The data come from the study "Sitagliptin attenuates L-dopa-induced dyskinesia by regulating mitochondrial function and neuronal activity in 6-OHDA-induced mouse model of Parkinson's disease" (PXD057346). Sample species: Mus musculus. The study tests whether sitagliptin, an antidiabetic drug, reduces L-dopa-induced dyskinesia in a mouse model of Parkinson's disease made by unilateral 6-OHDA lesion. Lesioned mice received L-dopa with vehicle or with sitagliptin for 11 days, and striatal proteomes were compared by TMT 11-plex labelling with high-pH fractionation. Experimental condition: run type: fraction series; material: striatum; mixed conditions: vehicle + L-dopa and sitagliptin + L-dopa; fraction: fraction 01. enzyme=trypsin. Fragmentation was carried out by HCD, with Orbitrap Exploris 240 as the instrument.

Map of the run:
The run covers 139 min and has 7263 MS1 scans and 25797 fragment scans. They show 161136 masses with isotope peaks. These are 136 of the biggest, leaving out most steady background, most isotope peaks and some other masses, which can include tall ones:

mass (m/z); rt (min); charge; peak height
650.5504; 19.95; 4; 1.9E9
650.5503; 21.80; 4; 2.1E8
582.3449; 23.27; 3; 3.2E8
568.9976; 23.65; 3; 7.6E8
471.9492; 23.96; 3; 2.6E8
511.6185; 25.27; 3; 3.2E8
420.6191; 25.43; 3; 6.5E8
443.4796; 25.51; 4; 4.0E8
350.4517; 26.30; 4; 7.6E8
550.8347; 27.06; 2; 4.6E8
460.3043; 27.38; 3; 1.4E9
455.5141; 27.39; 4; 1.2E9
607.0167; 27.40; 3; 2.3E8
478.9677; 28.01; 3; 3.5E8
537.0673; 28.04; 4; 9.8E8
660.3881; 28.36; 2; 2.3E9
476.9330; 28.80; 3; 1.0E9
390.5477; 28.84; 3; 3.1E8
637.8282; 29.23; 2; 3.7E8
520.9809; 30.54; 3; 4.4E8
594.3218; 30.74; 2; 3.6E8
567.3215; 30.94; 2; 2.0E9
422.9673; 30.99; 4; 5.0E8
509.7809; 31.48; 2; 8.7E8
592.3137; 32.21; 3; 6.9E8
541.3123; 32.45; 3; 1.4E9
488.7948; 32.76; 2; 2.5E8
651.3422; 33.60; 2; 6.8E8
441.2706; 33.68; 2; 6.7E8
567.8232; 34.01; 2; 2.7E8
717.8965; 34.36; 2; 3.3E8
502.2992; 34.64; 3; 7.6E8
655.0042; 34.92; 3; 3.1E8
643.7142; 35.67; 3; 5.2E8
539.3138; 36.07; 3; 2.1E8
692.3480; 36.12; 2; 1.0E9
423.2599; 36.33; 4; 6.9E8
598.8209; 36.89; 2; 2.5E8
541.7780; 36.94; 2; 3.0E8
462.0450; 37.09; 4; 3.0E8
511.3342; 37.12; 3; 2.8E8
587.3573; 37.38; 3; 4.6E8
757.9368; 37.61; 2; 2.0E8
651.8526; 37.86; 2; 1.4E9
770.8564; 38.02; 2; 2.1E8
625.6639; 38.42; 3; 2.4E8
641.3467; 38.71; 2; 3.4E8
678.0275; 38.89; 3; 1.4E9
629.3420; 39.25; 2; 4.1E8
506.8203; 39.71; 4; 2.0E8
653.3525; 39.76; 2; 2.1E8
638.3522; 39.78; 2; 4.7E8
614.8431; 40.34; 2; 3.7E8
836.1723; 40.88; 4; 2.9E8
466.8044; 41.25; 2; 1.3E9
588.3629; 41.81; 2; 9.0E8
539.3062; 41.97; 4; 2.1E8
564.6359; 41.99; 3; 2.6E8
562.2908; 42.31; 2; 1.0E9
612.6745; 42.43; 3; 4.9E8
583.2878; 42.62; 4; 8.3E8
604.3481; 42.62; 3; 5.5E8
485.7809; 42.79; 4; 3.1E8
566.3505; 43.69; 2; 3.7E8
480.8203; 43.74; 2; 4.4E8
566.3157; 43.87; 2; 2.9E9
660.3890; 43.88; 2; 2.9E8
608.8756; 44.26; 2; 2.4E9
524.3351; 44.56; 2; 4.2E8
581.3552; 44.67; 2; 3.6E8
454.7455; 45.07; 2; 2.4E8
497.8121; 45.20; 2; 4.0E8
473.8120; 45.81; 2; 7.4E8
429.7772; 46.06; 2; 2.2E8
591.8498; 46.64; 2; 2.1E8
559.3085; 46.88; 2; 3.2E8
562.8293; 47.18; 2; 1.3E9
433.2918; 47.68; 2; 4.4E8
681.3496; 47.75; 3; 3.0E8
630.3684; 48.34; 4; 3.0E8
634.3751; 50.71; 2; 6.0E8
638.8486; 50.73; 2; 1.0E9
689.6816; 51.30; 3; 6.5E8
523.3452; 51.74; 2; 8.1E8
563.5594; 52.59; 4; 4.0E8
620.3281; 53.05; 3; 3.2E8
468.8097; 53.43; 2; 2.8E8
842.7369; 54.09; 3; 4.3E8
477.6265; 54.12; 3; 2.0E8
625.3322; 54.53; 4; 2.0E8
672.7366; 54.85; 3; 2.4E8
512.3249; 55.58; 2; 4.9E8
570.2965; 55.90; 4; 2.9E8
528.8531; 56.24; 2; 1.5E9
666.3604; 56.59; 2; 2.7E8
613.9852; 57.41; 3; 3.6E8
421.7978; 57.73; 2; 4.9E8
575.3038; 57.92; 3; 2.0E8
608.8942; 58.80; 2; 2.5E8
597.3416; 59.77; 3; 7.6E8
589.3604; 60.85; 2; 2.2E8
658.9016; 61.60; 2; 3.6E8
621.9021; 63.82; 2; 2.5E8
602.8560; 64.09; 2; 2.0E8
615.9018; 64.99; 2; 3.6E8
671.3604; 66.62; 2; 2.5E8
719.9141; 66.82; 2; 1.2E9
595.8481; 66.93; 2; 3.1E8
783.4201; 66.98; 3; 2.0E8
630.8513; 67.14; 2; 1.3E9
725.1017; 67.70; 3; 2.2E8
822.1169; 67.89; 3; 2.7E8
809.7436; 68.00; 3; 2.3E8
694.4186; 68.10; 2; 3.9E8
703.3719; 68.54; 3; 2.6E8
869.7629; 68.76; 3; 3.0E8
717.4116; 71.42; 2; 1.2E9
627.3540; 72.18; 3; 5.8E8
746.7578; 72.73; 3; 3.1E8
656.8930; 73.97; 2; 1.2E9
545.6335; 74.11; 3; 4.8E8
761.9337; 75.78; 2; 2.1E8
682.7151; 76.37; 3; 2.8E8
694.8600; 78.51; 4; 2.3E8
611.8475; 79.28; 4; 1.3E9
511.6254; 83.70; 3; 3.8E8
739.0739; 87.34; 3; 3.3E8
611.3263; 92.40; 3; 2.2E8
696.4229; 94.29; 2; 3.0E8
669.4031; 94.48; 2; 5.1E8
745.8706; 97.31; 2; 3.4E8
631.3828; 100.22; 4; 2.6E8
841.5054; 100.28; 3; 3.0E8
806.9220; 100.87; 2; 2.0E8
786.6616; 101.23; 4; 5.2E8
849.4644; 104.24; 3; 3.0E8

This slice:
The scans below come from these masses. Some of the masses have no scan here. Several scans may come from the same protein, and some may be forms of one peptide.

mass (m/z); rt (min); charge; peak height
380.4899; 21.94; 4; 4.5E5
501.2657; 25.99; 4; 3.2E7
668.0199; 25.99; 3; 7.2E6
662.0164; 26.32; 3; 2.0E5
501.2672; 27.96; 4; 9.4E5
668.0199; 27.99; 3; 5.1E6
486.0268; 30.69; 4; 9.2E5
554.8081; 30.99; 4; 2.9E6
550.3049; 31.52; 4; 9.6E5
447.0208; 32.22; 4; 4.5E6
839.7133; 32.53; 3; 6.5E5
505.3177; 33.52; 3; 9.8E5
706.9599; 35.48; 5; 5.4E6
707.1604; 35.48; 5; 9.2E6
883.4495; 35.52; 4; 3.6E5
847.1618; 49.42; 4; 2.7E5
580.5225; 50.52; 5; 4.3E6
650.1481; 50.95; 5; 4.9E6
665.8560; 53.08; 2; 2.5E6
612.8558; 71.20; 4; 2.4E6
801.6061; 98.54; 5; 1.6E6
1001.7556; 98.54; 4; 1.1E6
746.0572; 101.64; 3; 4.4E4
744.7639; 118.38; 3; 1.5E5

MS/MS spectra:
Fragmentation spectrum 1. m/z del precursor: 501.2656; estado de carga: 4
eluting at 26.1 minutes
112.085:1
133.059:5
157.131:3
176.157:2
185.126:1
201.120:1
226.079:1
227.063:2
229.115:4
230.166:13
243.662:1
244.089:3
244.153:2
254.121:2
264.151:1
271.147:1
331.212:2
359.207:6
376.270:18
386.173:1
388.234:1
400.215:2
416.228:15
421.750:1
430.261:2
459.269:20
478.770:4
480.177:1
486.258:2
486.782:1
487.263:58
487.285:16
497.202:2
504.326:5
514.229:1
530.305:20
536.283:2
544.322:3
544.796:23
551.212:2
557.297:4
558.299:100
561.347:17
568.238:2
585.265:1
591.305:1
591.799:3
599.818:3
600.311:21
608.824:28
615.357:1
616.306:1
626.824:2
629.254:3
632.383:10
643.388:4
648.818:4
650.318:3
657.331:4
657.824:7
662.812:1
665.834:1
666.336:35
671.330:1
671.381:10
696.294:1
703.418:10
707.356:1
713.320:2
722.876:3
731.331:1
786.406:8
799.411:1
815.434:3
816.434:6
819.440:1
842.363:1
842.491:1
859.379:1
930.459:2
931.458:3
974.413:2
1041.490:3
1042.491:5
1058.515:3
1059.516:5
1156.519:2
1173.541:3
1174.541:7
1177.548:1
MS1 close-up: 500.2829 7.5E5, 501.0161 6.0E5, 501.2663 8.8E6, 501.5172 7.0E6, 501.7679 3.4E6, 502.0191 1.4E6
Best hit: (tmt)-EGAALDQDNRAAGQK(tmt) (near certain, 99%)
Labelled peaks:
ion	m/z
imm. R-NH3	112.085
internal AL-CO	157.131
internal AL	185.126
internal LD-CO	201.120
internal LD	229.115
tag ion	230.166
internal DQ	244.089
y2-NH3++	244.153
internal NR	271.147
a1	331.212
b1	359.207
y1	376.270
internal DNR	386.173
a2	388.234
b2	416.228
y6-NH3++	421.750
y6++	430.261
a3	459.269
y7-NH3++	478.770
b3	487.263
y7++	487.285
y2	504.326
internal QDNR	514.229
a4	530.305
y8-NH3++	536.283
y3-NH3	544.322
y8++	544.796
b4	558.299
y3	561.347
y9-H2O++	599.818
y9-NH3++	600.311
y9++	608.824
y4-NH3	615.357
y4	632.383
a5	643.388
b10++	650.318
y10-H2O++	657.331
y10-NH3++	657.824
y10++	666.336
b5	671.381
y5	703.418
y11++	722.876
b6	786.406
y6-NH3	842.491

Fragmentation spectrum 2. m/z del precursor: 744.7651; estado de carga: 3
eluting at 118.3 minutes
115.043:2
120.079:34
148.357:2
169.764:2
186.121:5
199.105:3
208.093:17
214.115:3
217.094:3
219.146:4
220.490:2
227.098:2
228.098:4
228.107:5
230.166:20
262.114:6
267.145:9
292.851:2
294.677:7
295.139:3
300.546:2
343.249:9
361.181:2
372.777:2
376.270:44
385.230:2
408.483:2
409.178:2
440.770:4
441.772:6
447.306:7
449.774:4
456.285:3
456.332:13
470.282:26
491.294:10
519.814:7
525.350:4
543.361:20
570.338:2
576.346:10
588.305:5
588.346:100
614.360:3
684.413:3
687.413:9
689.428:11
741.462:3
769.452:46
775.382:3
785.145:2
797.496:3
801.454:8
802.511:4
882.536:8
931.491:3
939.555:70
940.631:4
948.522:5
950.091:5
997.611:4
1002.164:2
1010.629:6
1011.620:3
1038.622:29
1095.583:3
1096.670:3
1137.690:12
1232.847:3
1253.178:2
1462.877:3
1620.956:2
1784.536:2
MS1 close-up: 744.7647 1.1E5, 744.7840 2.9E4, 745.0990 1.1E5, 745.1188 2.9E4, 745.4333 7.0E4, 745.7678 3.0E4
Best hit: (tmt)-LISPELGVVFFNVPDK(tmt) (near certain, 99%)
Labelled peaks:
ion	m/z
imm. F	120.079
internal NV-CO	186.121
internal PE-CO	199.105
internal NV	214.115
internal PE	227.098
tag ion	230.166
internal FN	262.114
internal FF-CO	267.145
y3++	294.677
internal FF	295.139
b1	343.249
internal FNV	361.181
y1	376.270
internal FFN	409.178
b2	456.332
y2	491.294
b3-H2O	525.350
b3	543.361
y3-H2O	570.338
y3	588.346
y4	687.413
a5	741.462
b5	769.452
y5	801.454
b6	882.536
y6-NH3	931.491
b7	939.555
y6	948.522
a8	1010.629
b8	1038.622
y7	1095.583
b9	1137.690

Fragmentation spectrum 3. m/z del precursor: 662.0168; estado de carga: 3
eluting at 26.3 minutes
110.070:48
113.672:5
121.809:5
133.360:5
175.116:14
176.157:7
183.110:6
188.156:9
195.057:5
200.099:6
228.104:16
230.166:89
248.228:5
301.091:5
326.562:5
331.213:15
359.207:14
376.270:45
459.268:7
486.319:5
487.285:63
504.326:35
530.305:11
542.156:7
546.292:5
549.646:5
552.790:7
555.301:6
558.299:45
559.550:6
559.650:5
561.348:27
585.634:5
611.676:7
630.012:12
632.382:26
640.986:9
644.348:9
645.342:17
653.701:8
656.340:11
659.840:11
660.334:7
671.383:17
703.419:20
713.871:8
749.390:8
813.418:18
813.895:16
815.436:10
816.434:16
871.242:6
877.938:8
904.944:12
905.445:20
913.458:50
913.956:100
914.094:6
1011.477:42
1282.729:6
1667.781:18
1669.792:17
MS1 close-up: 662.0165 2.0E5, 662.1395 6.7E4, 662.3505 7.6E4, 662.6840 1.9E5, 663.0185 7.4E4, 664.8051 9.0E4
Best hit: (tmt)-EGAALDQD(-h2o)NRAAGQK(tmt) (toss-up, 45%) or (tmt)-EGAALD(-h2o)QDNRAAGQK(tmt) (toss-up, 45%)
Too few site-determining ions to place the modification firmly.
Labelled peaks (top candidate):
ion	m/z
internal GAA	200.099
tag ion	230.166
a1	331.213
b1	359.207
y1	376.270
a3	459.268
y2-H2O	486.319
y7++	487.285
y2	504.326
a4	530.305
b4	558.299
y3	561.348
y4	632.382
prec-NH3+++	656.340
b5	671.383
y5	703.419
y11++	713.871
y12++	749.390
y14++	813.418
b8	1011.477

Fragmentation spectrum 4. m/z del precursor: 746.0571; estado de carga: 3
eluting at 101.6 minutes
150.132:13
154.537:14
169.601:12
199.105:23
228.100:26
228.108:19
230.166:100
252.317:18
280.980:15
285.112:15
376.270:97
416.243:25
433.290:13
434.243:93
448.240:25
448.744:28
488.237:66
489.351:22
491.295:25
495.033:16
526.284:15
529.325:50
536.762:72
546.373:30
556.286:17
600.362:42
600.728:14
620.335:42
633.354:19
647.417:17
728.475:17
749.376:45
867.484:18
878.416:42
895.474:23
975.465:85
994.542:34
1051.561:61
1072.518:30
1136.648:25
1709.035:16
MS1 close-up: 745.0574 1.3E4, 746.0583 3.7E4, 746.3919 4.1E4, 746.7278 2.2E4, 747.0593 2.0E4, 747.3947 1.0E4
Best hit: (tmt)-WLAES(-h2o)PVGLPPEEEDK(tmt) (likely, 70%) or (tmt)-WLAE(-h2o)SPVGLPPEEEDK(tmt) (long shot, 20%)
Too few site-determining ions to place the modification firmly.
Labelled peaks (top candidate):
ion	m/z
tag ion	230.166
y1	376.270
b1	416.243
y6++	488.237
y2	491.295
b2	529.325
y7++	536.762
b3	600.362
y3	620.335
y4	749.376
a6	867.484
y5	878.416
b6	895.474
y6	975.465
b7	994.542
b8	1051.561
y7	1072.518

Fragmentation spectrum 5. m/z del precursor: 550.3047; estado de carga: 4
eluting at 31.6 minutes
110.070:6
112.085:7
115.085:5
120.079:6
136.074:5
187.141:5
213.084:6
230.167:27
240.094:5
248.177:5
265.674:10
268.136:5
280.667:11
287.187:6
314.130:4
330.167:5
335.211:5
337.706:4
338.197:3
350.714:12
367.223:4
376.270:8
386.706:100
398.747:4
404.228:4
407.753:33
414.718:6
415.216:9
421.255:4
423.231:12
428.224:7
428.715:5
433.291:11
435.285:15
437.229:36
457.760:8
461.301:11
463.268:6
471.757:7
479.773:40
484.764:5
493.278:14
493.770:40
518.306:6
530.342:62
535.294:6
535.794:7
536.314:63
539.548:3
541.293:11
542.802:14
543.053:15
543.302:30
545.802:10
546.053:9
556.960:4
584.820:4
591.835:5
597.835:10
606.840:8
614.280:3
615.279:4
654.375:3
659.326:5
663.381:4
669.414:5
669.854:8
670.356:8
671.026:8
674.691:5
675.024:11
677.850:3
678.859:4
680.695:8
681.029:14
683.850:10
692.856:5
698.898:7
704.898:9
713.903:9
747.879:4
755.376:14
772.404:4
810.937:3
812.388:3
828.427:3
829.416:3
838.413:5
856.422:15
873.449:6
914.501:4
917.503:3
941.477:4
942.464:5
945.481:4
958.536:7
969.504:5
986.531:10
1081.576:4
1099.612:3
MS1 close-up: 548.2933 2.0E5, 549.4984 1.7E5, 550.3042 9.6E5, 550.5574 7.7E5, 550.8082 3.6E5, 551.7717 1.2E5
Best hit: (tmt)-SSRPDTLLS(-h2o)SEQRPGK(tmt) (toss-up, 55%) or (tmt)-SSRPDTLLSSE(-h2o)QRPGK(tmt) (long shot, 20%) or (tmt)-SSRPDTLLSS(-h2o)EQRPGK(tmt) (long shot, 10%)
Too few site-determining ions to place the modification firmly.
Labelled peaks (top candidate):
ion	m/z
imm. R-NH3	112.085
internal PD	213.084
tag ion	230.167
y3++	265.674
b3++	280.667
internal PDT	314.130
y4-NH3++	335.211
y1	376.270
b5++	386.706
b2	404.228
y5++	407.753
b6-H2O++	428.224
b6-NH3++	428.715
y2	433.291
b6++	437.229
y6-H2O++	463.268
b7-H2O++	484.764
b7++	493.770
y3	530.342
y8-H2O++	541.293
b3-NH3	543.302
prec-H2O++++	545.802
prec-NH3++++	546.053
b13+++	556.960
b9++	584.820
y9-H2O++	597.835
y9++	606.840
y10-H2O++	654.375
y10++	663.381
y4-NH3	669.414
b11-H2O++	683.850
b11++	692.856
y11-H2O++	704.898
y11++	713.903
b12-H2O++	747.879
b5-NH3	755.376
b5	772.404
y13-H2O++	810.937
b6-NH3	856.422
b6	873.449
a7	958.536
b7-NH3	969.504
b7	986.531
y8-H2O	1081.576
b8	1099.612

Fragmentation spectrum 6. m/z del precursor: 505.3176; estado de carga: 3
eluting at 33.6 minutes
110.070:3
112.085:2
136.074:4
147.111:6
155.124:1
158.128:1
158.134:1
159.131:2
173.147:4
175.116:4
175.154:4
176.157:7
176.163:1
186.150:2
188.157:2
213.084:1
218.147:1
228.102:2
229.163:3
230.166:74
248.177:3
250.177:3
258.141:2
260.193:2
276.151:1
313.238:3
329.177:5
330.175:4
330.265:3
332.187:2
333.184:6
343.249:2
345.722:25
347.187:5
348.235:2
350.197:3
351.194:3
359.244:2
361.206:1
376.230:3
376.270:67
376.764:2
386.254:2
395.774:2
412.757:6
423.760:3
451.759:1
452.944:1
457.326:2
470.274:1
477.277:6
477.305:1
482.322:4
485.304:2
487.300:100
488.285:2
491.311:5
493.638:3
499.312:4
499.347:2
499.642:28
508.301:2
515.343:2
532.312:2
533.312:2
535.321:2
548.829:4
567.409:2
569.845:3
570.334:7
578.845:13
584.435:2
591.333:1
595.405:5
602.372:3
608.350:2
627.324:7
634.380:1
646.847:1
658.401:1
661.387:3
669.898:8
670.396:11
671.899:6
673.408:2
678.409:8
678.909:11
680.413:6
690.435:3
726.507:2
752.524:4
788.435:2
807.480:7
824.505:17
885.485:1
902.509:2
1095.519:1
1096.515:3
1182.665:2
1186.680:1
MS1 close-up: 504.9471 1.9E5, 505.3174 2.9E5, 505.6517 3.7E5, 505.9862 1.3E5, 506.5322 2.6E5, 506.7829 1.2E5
Best hit: (tmt)-LRLPDASRK(tmt) (near certain, 99%)
Labelled peaks:
ion	m/z
imm. R-NH3	112.085
tag ion	230.166
b2++	250.177
b1	343.249
y4++	345.722
y1-NH3	359.244
y1	376.270
b5++	412.757
y6++	451.759
b2-NH3	482.322
prec-H2O+++	499.312
b2	499.347
prec-NH3+++	499.642
y7++	508.301
y2-NH3	515.343
b8++	569.845
a3	584.435
b3-NH3	595.405
y3-NH3	602.372
y4-NH3	673.408
y4	690.435
y5-NH3	788.435
b5-NH3	807.480
b5	824.505
y6-NH3	885.485
y6	902.509

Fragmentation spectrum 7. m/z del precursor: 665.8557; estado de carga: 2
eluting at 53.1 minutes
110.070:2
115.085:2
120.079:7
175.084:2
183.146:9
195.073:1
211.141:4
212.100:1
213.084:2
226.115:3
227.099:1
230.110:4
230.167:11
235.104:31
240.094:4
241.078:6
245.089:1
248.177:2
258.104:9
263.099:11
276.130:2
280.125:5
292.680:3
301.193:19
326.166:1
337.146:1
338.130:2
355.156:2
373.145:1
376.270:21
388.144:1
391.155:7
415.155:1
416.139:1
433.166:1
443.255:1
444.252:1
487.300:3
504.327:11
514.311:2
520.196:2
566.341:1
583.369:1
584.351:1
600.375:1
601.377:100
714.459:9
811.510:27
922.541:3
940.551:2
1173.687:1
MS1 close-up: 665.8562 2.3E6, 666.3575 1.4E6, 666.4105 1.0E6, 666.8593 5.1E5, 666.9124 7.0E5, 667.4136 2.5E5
Best hit: DFQEPLPQK(tmt) (near certain, 99%)
Labelled peaks:
ion	m/z
imm. F	120.079
internal PL-CO	183.146
internal PL	211.141
internal PQ	226.115
internal EP	227.099
internal QE-CO	230.110
tag ion	230.167
a2	235.104
internal QE-H2O	240.094
b2-H2O	245.089
internal QE	258.104
b2	263.099
internal FQ	276.130
internal QEP-H2O	337.146
internal QEP	355.156
b3-H2O	373.145
y1	376.270
b3	391.155
y2-NH3	487.300
y2	504.327
b4	520.196
y3-H2O	583.369
y3-NH3	584.351
y3	601.377
y4	714.459
y5	811.510
y6-H2O	922.541
y6	940.551

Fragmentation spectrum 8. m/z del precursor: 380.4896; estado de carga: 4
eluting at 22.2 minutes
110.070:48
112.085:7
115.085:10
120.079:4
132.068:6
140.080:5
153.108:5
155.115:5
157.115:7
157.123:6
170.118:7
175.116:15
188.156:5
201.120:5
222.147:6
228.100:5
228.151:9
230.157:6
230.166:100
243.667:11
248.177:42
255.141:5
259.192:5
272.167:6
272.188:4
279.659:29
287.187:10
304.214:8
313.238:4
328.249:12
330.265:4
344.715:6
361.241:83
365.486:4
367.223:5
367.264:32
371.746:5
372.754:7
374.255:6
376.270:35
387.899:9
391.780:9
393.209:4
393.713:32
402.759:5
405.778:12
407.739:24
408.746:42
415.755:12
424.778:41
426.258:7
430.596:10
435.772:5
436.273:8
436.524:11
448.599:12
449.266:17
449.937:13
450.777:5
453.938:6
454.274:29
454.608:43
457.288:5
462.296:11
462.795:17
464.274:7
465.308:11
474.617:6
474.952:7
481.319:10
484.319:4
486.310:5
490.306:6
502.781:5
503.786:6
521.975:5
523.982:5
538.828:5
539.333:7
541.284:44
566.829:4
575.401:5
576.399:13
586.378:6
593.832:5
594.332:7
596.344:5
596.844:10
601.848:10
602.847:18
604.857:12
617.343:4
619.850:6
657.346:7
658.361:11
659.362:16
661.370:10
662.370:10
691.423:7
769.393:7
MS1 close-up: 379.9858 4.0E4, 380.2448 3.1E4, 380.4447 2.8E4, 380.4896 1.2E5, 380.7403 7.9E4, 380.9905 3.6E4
Best hit: (tmt)-GRDLDK(tmt)K(tmt) (very likely, 95%)
Labelled peaks:
ion	m/z
imm. R-NH3	112.085
b2++	222.147
tag ion	230.166
a1	259.192
b3++	279.659
b1	287.187
y2++	367.264
y1	376.270
b5++	393.713
y3++	424.778
b2-NH3	426.258
y4++	481.319
y5++	538.828
y5++ iso1	539.333
b3-NH3	541.284
b5-NH3	769.393

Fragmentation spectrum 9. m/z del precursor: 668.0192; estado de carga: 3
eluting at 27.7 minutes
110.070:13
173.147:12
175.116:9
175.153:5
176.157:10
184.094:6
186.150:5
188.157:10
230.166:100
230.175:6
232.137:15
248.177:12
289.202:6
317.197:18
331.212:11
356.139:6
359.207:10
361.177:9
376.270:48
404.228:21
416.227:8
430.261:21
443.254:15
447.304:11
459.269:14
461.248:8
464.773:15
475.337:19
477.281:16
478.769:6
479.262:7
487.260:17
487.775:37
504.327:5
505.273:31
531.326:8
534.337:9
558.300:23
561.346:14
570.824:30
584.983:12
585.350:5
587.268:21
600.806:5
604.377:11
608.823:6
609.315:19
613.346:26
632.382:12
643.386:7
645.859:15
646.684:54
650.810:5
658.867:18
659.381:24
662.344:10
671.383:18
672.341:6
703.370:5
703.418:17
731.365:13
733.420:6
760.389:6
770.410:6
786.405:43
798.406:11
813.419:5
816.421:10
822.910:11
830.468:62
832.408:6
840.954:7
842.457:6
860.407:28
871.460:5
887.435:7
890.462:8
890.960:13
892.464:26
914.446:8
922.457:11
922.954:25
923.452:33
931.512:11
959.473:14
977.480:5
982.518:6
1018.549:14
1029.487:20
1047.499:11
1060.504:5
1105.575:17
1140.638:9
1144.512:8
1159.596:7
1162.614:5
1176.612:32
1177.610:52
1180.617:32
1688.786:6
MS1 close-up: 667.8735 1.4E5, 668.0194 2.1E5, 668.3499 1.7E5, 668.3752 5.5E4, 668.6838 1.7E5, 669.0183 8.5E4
Same neutral mass as scan 1, at another charge, but 2 min later. The peaks in common include scan 1's b6, y1, y2, y3, y4, y5, y6++ and y9++.
Best hit: (tmt)-EGAALDQDNRAAGQK(tmt) (near certain, 99%)
Labelled peaks:
ion	m/z
tag ion	230.166
a1	331.212
b1	359.207
y1	376.270
b2	416.227
y6++	430.261
a3	459.269
y7-NH3++	478.769
b3	487.260
y2	504.327
b4	558.300
y3	561.346
y9++	608.823
y4	632.382
a5	643.386
prec-NH3+++	662.344
b5	671.383
y5	703.418
b6	786.405
y14-H2O++	813.419
b8	1029.487

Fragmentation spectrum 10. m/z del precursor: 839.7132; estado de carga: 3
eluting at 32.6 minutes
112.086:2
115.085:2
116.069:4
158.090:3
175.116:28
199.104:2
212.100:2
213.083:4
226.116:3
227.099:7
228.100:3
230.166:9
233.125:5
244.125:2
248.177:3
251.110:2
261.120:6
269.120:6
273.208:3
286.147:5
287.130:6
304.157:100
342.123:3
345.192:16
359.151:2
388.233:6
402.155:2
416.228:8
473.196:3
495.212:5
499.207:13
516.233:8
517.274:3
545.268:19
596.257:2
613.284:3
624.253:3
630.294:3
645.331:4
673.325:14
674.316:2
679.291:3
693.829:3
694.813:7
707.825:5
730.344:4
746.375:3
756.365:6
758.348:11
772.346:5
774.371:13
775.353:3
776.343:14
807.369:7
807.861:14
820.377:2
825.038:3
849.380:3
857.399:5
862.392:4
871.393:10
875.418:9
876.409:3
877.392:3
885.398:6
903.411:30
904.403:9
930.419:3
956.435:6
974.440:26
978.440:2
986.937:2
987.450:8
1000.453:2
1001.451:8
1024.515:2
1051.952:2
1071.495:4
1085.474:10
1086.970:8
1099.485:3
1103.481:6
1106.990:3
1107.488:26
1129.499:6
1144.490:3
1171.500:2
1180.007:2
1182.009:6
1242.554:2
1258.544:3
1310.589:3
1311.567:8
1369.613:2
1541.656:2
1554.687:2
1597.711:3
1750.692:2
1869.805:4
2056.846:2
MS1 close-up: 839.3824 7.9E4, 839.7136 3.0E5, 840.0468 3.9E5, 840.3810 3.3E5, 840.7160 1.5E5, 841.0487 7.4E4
Best hit: (tmt)-DAEQTEPEQ(deam)REPTPYPDER (near certain, 99%)
Labelled peaks:
ion	m/z
imm. R-NH3	112.086
y1-NH3	158.090
y1	175.116
internal PT	199.104
internal PD	213.083
internal EP	227.099
internal EP iso1	228.100
tag ion	230.166
internal PY-CO	233.125
internal PY	261.120
y2-H2O	286.147
y2-NH3	287.130
y2	304.157
internal PDE	342.123
b1	345.192
internal EQT	359.151
a2	388.233
y3-NH3	402.155
b2	416.228
internal PYPD	473.196
y4-NH3	499.207
y4	516.233
a3	517.274
b3	545.268
y10++	630.294
a4	645.331
b4	673.325
y5	679.291
y11++	694.813
b10++	707.825
a5	746.375
b5-H2O	756.365
b11++	772.346
b5	774.371
y6	776.343
y13++	807.861
b13-H2O++	862.392
b13++	871.393
a6	875.418
y7	877.392
b6-H2O	885.398
b6	903.411
y8-H2O	956.435
y8	974.440
y16++	986.937
b15++	1001.451
y9-H2O	1085.474
y18++	1086.970
y9	1103.481
b17++	1107.488
b8	1129.499
y10-NH3	1242.554
b9	1258.544

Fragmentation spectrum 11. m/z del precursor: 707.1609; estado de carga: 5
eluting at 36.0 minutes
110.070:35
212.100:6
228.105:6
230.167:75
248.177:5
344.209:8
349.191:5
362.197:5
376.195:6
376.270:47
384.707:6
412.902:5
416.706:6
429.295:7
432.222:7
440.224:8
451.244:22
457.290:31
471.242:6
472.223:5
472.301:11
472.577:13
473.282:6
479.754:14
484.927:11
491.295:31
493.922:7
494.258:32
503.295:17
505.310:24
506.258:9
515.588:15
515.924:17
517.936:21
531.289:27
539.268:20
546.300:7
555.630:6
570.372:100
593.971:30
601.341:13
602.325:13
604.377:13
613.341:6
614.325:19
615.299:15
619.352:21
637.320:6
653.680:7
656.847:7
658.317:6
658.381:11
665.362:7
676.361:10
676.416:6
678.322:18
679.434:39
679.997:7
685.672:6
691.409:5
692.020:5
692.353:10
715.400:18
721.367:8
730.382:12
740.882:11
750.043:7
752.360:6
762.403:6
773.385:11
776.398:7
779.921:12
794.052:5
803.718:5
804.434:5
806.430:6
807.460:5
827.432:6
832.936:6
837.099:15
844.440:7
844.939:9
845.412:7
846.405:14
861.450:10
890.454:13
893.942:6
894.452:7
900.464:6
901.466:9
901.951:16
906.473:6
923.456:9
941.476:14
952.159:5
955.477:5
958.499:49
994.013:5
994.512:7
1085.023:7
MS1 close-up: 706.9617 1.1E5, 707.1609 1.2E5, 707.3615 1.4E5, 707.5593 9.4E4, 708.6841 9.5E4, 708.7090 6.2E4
Best hit: (tmt)-DSVM(ox)HQK(tmt)DEALDEENK(tmt)PGGQQDK(tmt) via the M+1 peak (near certain, 99%)
Labelled peaks:
ion	m/z
imm. H	110.070
internal PGG	212.100
tag ion	230.167
y1	376.270
b2	432.222
y7-NH3++	471.242
b6++	472.223
b8+++	472.577
y2-H2O	473.282
y7++	479.754
y2	491.295
a3	503.295
b9+++	515.588
b9+++ iso1	515.924
b3	531.289
b10+++	539.268
y3-H2O	601.341
y3-NH3	602.325
b4-CH4SO	614.325
b12+++	615.299
y3	619.352
b13+++	658.317
y8++	658.381
b4	678.322
y9++	715.400
y4-NH3	730.382
y10++	779.921
y5	804.434
y11++	844.440
y11++ iso1	844.939
y6	861.450
y12++	901.951
y7-NH3	941.476
y7	958.499
y14++	994.013
y14++ iso1	994.512

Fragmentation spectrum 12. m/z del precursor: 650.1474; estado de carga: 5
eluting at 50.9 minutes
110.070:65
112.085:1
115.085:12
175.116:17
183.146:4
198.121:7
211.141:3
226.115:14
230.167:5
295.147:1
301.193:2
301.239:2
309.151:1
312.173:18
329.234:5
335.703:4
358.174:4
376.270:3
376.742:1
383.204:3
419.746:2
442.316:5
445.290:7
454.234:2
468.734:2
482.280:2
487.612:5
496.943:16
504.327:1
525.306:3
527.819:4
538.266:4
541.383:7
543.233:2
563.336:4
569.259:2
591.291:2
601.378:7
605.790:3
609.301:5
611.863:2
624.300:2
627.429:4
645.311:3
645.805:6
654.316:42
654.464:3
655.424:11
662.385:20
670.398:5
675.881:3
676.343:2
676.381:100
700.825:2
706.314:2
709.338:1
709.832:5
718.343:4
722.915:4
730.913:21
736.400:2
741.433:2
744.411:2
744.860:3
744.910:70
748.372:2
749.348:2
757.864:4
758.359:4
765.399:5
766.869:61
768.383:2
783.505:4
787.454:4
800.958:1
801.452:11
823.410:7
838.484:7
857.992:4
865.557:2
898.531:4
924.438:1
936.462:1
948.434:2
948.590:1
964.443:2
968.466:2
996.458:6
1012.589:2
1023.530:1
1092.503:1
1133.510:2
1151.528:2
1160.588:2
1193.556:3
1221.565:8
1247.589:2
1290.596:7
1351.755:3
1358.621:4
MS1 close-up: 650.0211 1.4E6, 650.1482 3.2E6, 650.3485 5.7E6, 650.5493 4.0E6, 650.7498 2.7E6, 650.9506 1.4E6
Best hit: (tmt)-VLVLEDRAPEHIIPQPTQTDRAPEHR (near certain, 99%)
Labelled peaks:
ion	m/z
imm. H	110.070
imm. R-NH3	112.085
y1	175.116
internal IP-CO	183.146
internal PQ-CO	198.121
internal IP	211.141
internal PQ	226.115
tag ion	230.167
y2-NH3	295.147
a1	301.239
y2	312.173
b1	329.234
y6++	383.204
b2	442.316
internal RAPE	454.234
b11+++	496.943
b7++	527.819
y4	538.266
b3	541.383
internal PTQTD	543.233
b8++	563.336
y5-H2O	591.291
y10++	605.790
y5	609.301
b9++	611.863
y11-H2O++	645.311
y11-NH3++	645.805
y11++	654.316
b4	654.464
b10++	676.381
y12-H2O++	709.338
y12-NH3++	709.832
y12++	718.343
b11-NH3++	736.400
b11++	744.910
y6-NH3	748.372
y13-H2O++	757.864
y13-NH3++	758.359
y6	765.399
y13++	766.869
b5	783.505
b12++	801.452
y14++	823.410
b13++	857.992
b6	898.531
y8-NH3	964.443
y9-NH3	1092.503
y10-NH3	1193.556
y11-NH3	1290.596
b10	1351.755

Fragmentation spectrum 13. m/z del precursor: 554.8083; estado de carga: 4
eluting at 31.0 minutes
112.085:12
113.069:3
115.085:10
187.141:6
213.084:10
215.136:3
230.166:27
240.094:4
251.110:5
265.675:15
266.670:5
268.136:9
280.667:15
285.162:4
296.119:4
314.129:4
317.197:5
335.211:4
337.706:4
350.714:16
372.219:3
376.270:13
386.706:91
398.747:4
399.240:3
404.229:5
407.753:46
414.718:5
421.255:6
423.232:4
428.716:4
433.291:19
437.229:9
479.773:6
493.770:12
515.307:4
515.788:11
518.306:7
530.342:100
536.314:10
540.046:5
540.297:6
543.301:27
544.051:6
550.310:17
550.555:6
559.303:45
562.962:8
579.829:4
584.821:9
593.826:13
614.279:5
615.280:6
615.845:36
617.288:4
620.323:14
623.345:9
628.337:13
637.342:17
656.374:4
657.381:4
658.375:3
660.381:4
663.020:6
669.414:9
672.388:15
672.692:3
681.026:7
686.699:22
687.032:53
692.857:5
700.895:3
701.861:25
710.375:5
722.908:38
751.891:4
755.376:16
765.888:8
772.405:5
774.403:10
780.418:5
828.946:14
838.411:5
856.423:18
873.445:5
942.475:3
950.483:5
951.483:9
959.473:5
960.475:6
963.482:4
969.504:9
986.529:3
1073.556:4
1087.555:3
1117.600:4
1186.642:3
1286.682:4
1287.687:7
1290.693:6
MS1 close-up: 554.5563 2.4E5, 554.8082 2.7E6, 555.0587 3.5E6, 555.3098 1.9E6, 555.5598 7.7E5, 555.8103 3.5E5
Best hit: (tmt)-SSRPDTLLSSEQRPGK(tmt) (near certain, 99%)
Labelled peaks:
ion	m/z
imm. R-NH3	112.085
internal TL-CO	187.141
internal PD	213.084
internal TL	215.136
tag ion	230.166
y3++	265.675
b3++	280.667
internal QR	285.162
internal PDT-H2O	296.119
internal PDT	314.129
b1	317.197
y4-NH3++	335.211
y1	376.270
b5++	386.706
y5-NH3++	399.240
b2	404.229
y5++	407.753
b6-NH3++	428.716
y2	433.291
b6++	437.229
b7++	493.770
y7++	515.788
y3	530.342
internal PDTLL	540.297
b3-NH3	543.301
b8++	550.310
prec-NH3++++	550.555
y8++	559.303
b13+++	562.962
b9-H2O++	584.821
b9++	593.826
y9++	615.845
b10-H2O++	628.337
b10++	637.342
b4	657.381
y4-NH3	669.414
y10++	672.388
b11-H2O++	692.857
b11++	701.861
y11++	722.908
b5-NH3	755.376
b12++	765.888
b5	772.405
y12++	780.418
y13++	828.946
b6-NH3	856.423
b6	873.445
b7-NH3	969.504
b7	986.529
y8	1117.600
b9	1186.642

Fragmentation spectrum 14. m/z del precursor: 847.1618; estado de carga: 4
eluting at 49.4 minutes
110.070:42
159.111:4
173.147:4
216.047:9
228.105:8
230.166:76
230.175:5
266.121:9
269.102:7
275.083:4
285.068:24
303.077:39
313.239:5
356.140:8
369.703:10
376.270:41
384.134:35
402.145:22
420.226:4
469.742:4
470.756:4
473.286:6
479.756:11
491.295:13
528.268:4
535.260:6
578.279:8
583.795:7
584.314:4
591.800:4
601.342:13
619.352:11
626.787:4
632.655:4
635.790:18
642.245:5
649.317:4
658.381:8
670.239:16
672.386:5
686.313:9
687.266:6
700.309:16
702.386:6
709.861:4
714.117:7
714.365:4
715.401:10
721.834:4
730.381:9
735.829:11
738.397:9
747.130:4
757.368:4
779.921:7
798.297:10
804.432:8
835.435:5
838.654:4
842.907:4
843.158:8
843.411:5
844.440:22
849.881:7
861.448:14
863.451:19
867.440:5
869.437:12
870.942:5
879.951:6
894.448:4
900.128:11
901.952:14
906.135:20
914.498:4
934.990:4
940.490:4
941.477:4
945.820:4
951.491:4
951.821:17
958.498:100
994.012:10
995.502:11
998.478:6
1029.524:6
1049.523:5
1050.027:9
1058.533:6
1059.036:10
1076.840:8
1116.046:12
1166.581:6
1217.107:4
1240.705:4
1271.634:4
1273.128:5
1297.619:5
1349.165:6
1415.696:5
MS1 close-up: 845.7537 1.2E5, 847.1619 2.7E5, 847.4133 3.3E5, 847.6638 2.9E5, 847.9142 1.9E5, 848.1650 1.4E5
Best hit: (tmt)-DSVMHQK(succ)DEALDEENK(tmt)PGGQQDK(tmt) (very likely, 90%)
Labelled peaks:
ion	m/z
imm. H	110.070
tag ion	230.166
internal HQ	266.121
internal MH	269.102
y1	376.270
y2-H2O	473.286
y7++	479.756
y2	491.295
b7++	578.279
y3-H2O	601.342
y3	619.352
b8-H2O++	626.787
b8++	635.790
y8++	658.381
b9++	700.309
y9++	715.401
y4-NH3	730.381
b10++	735.829
y10++	779.921
y5	804.432
y11-H2O++	835.435
prec-NH3++++	842.907
prec-NH3++++ iso1	843.158
prec-NH3++++ iso2	843.411
y11++	844.440
b12++	849.881
y6	861.448
y12++	901.952
y7-H2O	940.490
y7-NH3	941.477
y7	958.498
y14++	994.012
y15-H2O++	1049.523
y15-NH3++	1050.027
y15++	1058.533
y15++ iso1	1059.036
y16++	1116.046

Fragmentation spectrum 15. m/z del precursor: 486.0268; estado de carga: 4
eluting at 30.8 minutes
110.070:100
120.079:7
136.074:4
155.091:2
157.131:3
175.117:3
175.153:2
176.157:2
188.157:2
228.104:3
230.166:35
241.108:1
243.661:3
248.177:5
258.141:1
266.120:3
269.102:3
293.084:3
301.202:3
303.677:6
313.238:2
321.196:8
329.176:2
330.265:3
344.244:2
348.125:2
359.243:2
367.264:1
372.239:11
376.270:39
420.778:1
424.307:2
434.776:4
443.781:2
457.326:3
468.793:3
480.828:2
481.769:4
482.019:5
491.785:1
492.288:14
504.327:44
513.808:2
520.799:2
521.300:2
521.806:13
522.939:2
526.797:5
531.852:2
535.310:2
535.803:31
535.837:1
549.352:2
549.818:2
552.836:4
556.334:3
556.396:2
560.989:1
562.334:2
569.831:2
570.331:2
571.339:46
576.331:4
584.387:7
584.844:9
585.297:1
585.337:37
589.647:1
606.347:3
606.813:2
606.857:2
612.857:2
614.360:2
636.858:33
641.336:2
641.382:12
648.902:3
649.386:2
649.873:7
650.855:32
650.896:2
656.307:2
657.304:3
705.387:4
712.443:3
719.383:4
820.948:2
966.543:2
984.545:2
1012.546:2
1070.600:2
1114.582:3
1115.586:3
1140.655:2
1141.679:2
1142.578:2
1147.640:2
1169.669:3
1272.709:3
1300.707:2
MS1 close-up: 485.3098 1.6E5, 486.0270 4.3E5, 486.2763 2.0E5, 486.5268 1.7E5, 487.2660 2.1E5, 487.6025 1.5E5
Best hit: (tmt)-AALVQRDSVMHQK(tmt) (near certain, 99%)
Labelled peaks:
ion	m/z
imm. H	110.070
tag ion	230.166
internal MH-CO	241.108
internal HQ	266.120
internal MH	269.102
b1	301.202
y3++	321.196
a2	344.244
y1-NH3	359.243
b2	372.239
y1	376.270
b6++	434.776
a3	457.326
prec-NH3++++	481.769
prec-NH3++++ iso1	482.019
b7++	492.288
y2	504.327
b8-H2O++	526.797
b8++	535.803
a4	556.396
b9-H2O++	576.331
b4	584.387
b9++	585.337
y8-NH3++	606.813
y3	641.382
b10++	650.855
b5	712.443
b11++	719.383
y12++	820.948
b7-NH3	966.543
b8	1070.600
b9	1169.669
a10	1272.709
b10	1300.707

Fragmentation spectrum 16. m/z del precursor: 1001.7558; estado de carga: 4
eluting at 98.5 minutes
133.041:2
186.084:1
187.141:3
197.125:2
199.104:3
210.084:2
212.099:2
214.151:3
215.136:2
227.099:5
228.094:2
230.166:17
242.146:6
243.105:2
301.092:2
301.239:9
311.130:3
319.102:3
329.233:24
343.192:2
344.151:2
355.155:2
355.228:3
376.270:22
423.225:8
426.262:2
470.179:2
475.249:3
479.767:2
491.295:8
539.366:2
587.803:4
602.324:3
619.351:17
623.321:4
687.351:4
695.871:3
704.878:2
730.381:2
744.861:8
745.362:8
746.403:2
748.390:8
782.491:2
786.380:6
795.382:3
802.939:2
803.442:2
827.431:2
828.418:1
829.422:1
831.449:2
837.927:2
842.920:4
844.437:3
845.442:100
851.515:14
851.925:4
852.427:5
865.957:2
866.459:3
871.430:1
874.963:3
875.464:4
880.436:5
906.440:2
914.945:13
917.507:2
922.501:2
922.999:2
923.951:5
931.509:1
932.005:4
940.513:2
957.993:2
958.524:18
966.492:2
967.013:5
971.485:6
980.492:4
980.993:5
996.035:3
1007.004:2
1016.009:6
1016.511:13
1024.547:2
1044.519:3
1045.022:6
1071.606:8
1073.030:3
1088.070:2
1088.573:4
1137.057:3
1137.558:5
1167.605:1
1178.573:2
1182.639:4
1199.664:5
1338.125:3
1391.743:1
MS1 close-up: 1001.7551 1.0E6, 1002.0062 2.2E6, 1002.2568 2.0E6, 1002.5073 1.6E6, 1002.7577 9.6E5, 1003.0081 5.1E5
Best hit: (tmt)-VPLSRS(ph)PQAQDTLGSLAGGQTGC(cam)TIQLLPEQDK(tmt) (very likely, 95%)
Labelled peaks:
ion	m/z
imm. C(cam)	133.041
internal GQ	186.084
internal TL-CO	187.141
internal TL-H2O	197.125
internal PE-CO	199.104
internal IQ-CO	214.151
internal TL	215.136
internal PE	227.099
tag ion	230.166
internal IQ	242.146
internal GGQ	243.105
internal TGC(cam)-H2O	301.092
a1	301.239
internal TGC(cam)	319.102
b1	329.233
internal TIQ	343.192
internal GGQT	344.151
internal PEQ	355.155
internal IQL	355.228
y1	376.270
y5++	423.225
b6-H3PO4++	426.262
internal PEQD	470.179
b6++	475.249
y6++	479.767
y2	491.295
b3	539.366
b8++	587.803
y3-NH3	602.324
y3	619.351
b9++	623.321
b10++	687.351
b11-H3PO4++	695.871
y4-H2O	730.381
b11++	744.861
b11++ iso1	745.362
b12-H3PO4++	746.403
y4	748.390
b5	782.491
b12-H2O++	786.380
b12++	795.382
b13-H3PO4++	802.939
b13-H3PO4++ iso1	803.442
y5-H2O	827.431
y5-NH3	828.418
y5-NH3 iso1	829.422
b14-H3PO4++	831.449
b13-H2O++	842.920
y5	845.442
b6-H3PO4	851.515
b13++	851.925
b13++ iso1	852.427
b14-H2O++	871.430
b15-H3PO4++	874.963
b15-H3PO4++ iso1	875.464
b14++	880.436
b15-H2O++	914.945
b15++	923.951
b16-H3PO4++	931.509
y6-H2O	940.513
y6	958.524
b16-H2O++	971.485
b16++	980.492
b16++ iso1	980.993
b17-H2O++	1007.004
b17++	1016.009
b17++ iso1	1016.511
b18++	1044.519
b18++ iso1	1045.022
y7	1071.606
b19++	1073.030
b20-H3PO4++	1088.070
b20-H3PO4++ iso1	1088.573
b20++	1137.057
b20++ iso1	1137.558
b21-H2O++	1178.573
y8-NH3	1182.639
y8	1199.664
b24-NH3++	1338.125

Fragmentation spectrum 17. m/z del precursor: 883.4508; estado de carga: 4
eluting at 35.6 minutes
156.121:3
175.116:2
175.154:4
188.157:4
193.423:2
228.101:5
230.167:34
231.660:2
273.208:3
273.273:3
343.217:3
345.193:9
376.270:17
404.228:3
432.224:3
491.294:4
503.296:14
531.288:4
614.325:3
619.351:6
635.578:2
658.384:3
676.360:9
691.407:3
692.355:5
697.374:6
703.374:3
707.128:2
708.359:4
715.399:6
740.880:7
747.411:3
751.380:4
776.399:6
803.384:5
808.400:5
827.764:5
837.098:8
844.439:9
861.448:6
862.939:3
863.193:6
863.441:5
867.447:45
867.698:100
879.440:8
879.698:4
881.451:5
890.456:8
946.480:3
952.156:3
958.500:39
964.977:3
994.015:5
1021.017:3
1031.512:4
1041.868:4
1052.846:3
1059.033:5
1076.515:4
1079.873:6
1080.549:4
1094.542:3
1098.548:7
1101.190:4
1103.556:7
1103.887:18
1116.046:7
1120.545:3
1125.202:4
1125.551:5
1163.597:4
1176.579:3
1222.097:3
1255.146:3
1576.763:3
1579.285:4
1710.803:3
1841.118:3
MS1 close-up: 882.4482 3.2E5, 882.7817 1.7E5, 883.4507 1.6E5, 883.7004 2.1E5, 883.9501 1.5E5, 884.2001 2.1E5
Relative to scan 14, the neutral mass is about 145.16 Da heavier. Recurring here: scan 14's y3, y6, y7, y8++, y9++, y11++, y14++ and y16++. Shifted by that mass, divided by the ion's charge: that scan's b8++ to 708.359, b10++ to 808.400.
Best hit: (tmt)-DSVM(ox)HQK(tmt)DEALDEENK(tmt)PGGQQDK(tmt) (near certain, 99%)
Labelled peaks:
ion	m/z
tag ion	230.167
b1	345.193
y1	376.270
a2	404.228
b2	432.224
y2	491.294
a3	503.296
b3	531.288
b4-CH4SO	614.325
y3	619.351
y8++	658.384
b8++	708.359
y9++	715.399
y4	747.411
b5-CH4SO	751.380
b10++	808.400
y11++	844.439
y6	861.448
y17+++	863.441
prec-CH4SO++++	867.447
prec-CH4SO++++ iso1	867.698
b6-CH4SO	879.440
y7	958.500
y14++	994.015
y16++	1116.046

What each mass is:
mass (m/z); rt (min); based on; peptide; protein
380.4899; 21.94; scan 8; (tmt)-GRDLDK(tmt)K(tmt); Map1a
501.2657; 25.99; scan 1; (tmt)-EGAALDQDNRAAGQK(tmt); Map1a
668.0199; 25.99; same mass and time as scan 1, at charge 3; (tmt)-EGAALDQDNRAAGQK(tmt); Map1a
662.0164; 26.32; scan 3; (tmt)-EGAALDQD(-h2o)NRAAGQK(tmt) (site uncertain); Map1a
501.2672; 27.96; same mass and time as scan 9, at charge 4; (tmt)-EGAALDQDNRAAGQK(tmt); Map1a
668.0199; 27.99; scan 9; (tmt)-EGAALDQDNRAAGQK(tmt); Map1a
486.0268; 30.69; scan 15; (tmt)-AALVQRDSVMHQK(tmt); Map1a
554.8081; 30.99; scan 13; (tmt)-SSRPDTLLSSEQRPGK(tmt); Map1a
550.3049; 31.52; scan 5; (tmt)-SSRPDTLLS(-h2o)SEQRPGK(tmt) (site uncertain); Map1a
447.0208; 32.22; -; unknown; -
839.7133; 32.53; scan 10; (tmt)-DAEQTEPEQ(deam)REPTPYPDER; Map1a
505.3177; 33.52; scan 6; (tmt)-LRLPDASRK(tmt); Map1a
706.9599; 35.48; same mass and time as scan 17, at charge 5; (tmt)-DSVM(ox)HQK(tmt)DEALDEENK(tmt)PGGQQDK(tmt); Map1a
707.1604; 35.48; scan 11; (tmt)-DSVM(ox)HQK(tmt)DEALDEENK(tmt)PGGQQDK(tmt) via the M+1 peak; Map1a
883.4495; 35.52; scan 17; (tmt)-DSVM(ox)HQK(tmt)DEALDEENK(tmt)PGGQQDK(tmt); Map1a
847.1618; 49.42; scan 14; (tmt)-DSVMHQK(succ)DEALDEENK(tmt)PGGQQDK(tmt); Map1a
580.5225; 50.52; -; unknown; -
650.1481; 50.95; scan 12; (tmt)-VLVLEDRAPEHIIPQPTQTDRAPEHR; Map1a
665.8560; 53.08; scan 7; DFQEPLPQK(tmt); Map1a
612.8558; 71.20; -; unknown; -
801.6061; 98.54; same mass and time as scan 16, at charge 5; (tmt)-VPLSRS(ph)PQAQDTLGSLAGGQTGC(cam)TIQLLPEQDK(tmt); Map1a
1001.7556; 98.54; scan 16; (tmt)-VPLSRS(ph)PQAQDTLGSLAGGQTGC(cam)TIQLLPEQDK(tmt); Map1a
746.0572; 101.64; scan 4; (tmt)-WLAES(-h2o)PVGLPPEEEDK(tmt) (site uncertain); Map1a
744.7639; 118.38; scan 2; (tmt)-LISPELGVVFFNVPDK(tmt); Map1a

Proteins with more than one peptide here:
- Scans 1, 2, 3, 4, 5, 6, 7, 8, 9, 10, 11, 12, 13, 14, 15, 16 and 17: 12 peptides of Microtubule-associated protein 1A (Map1a, Q9QYR6). These scans cover residues 127-151, 1057-1089, 1363-1391, 1397-1403, 1479-1504, 1533-1547, 1728-1736, 1743-1758, 1916-1934 and 2378-2393 of its 2776 residues.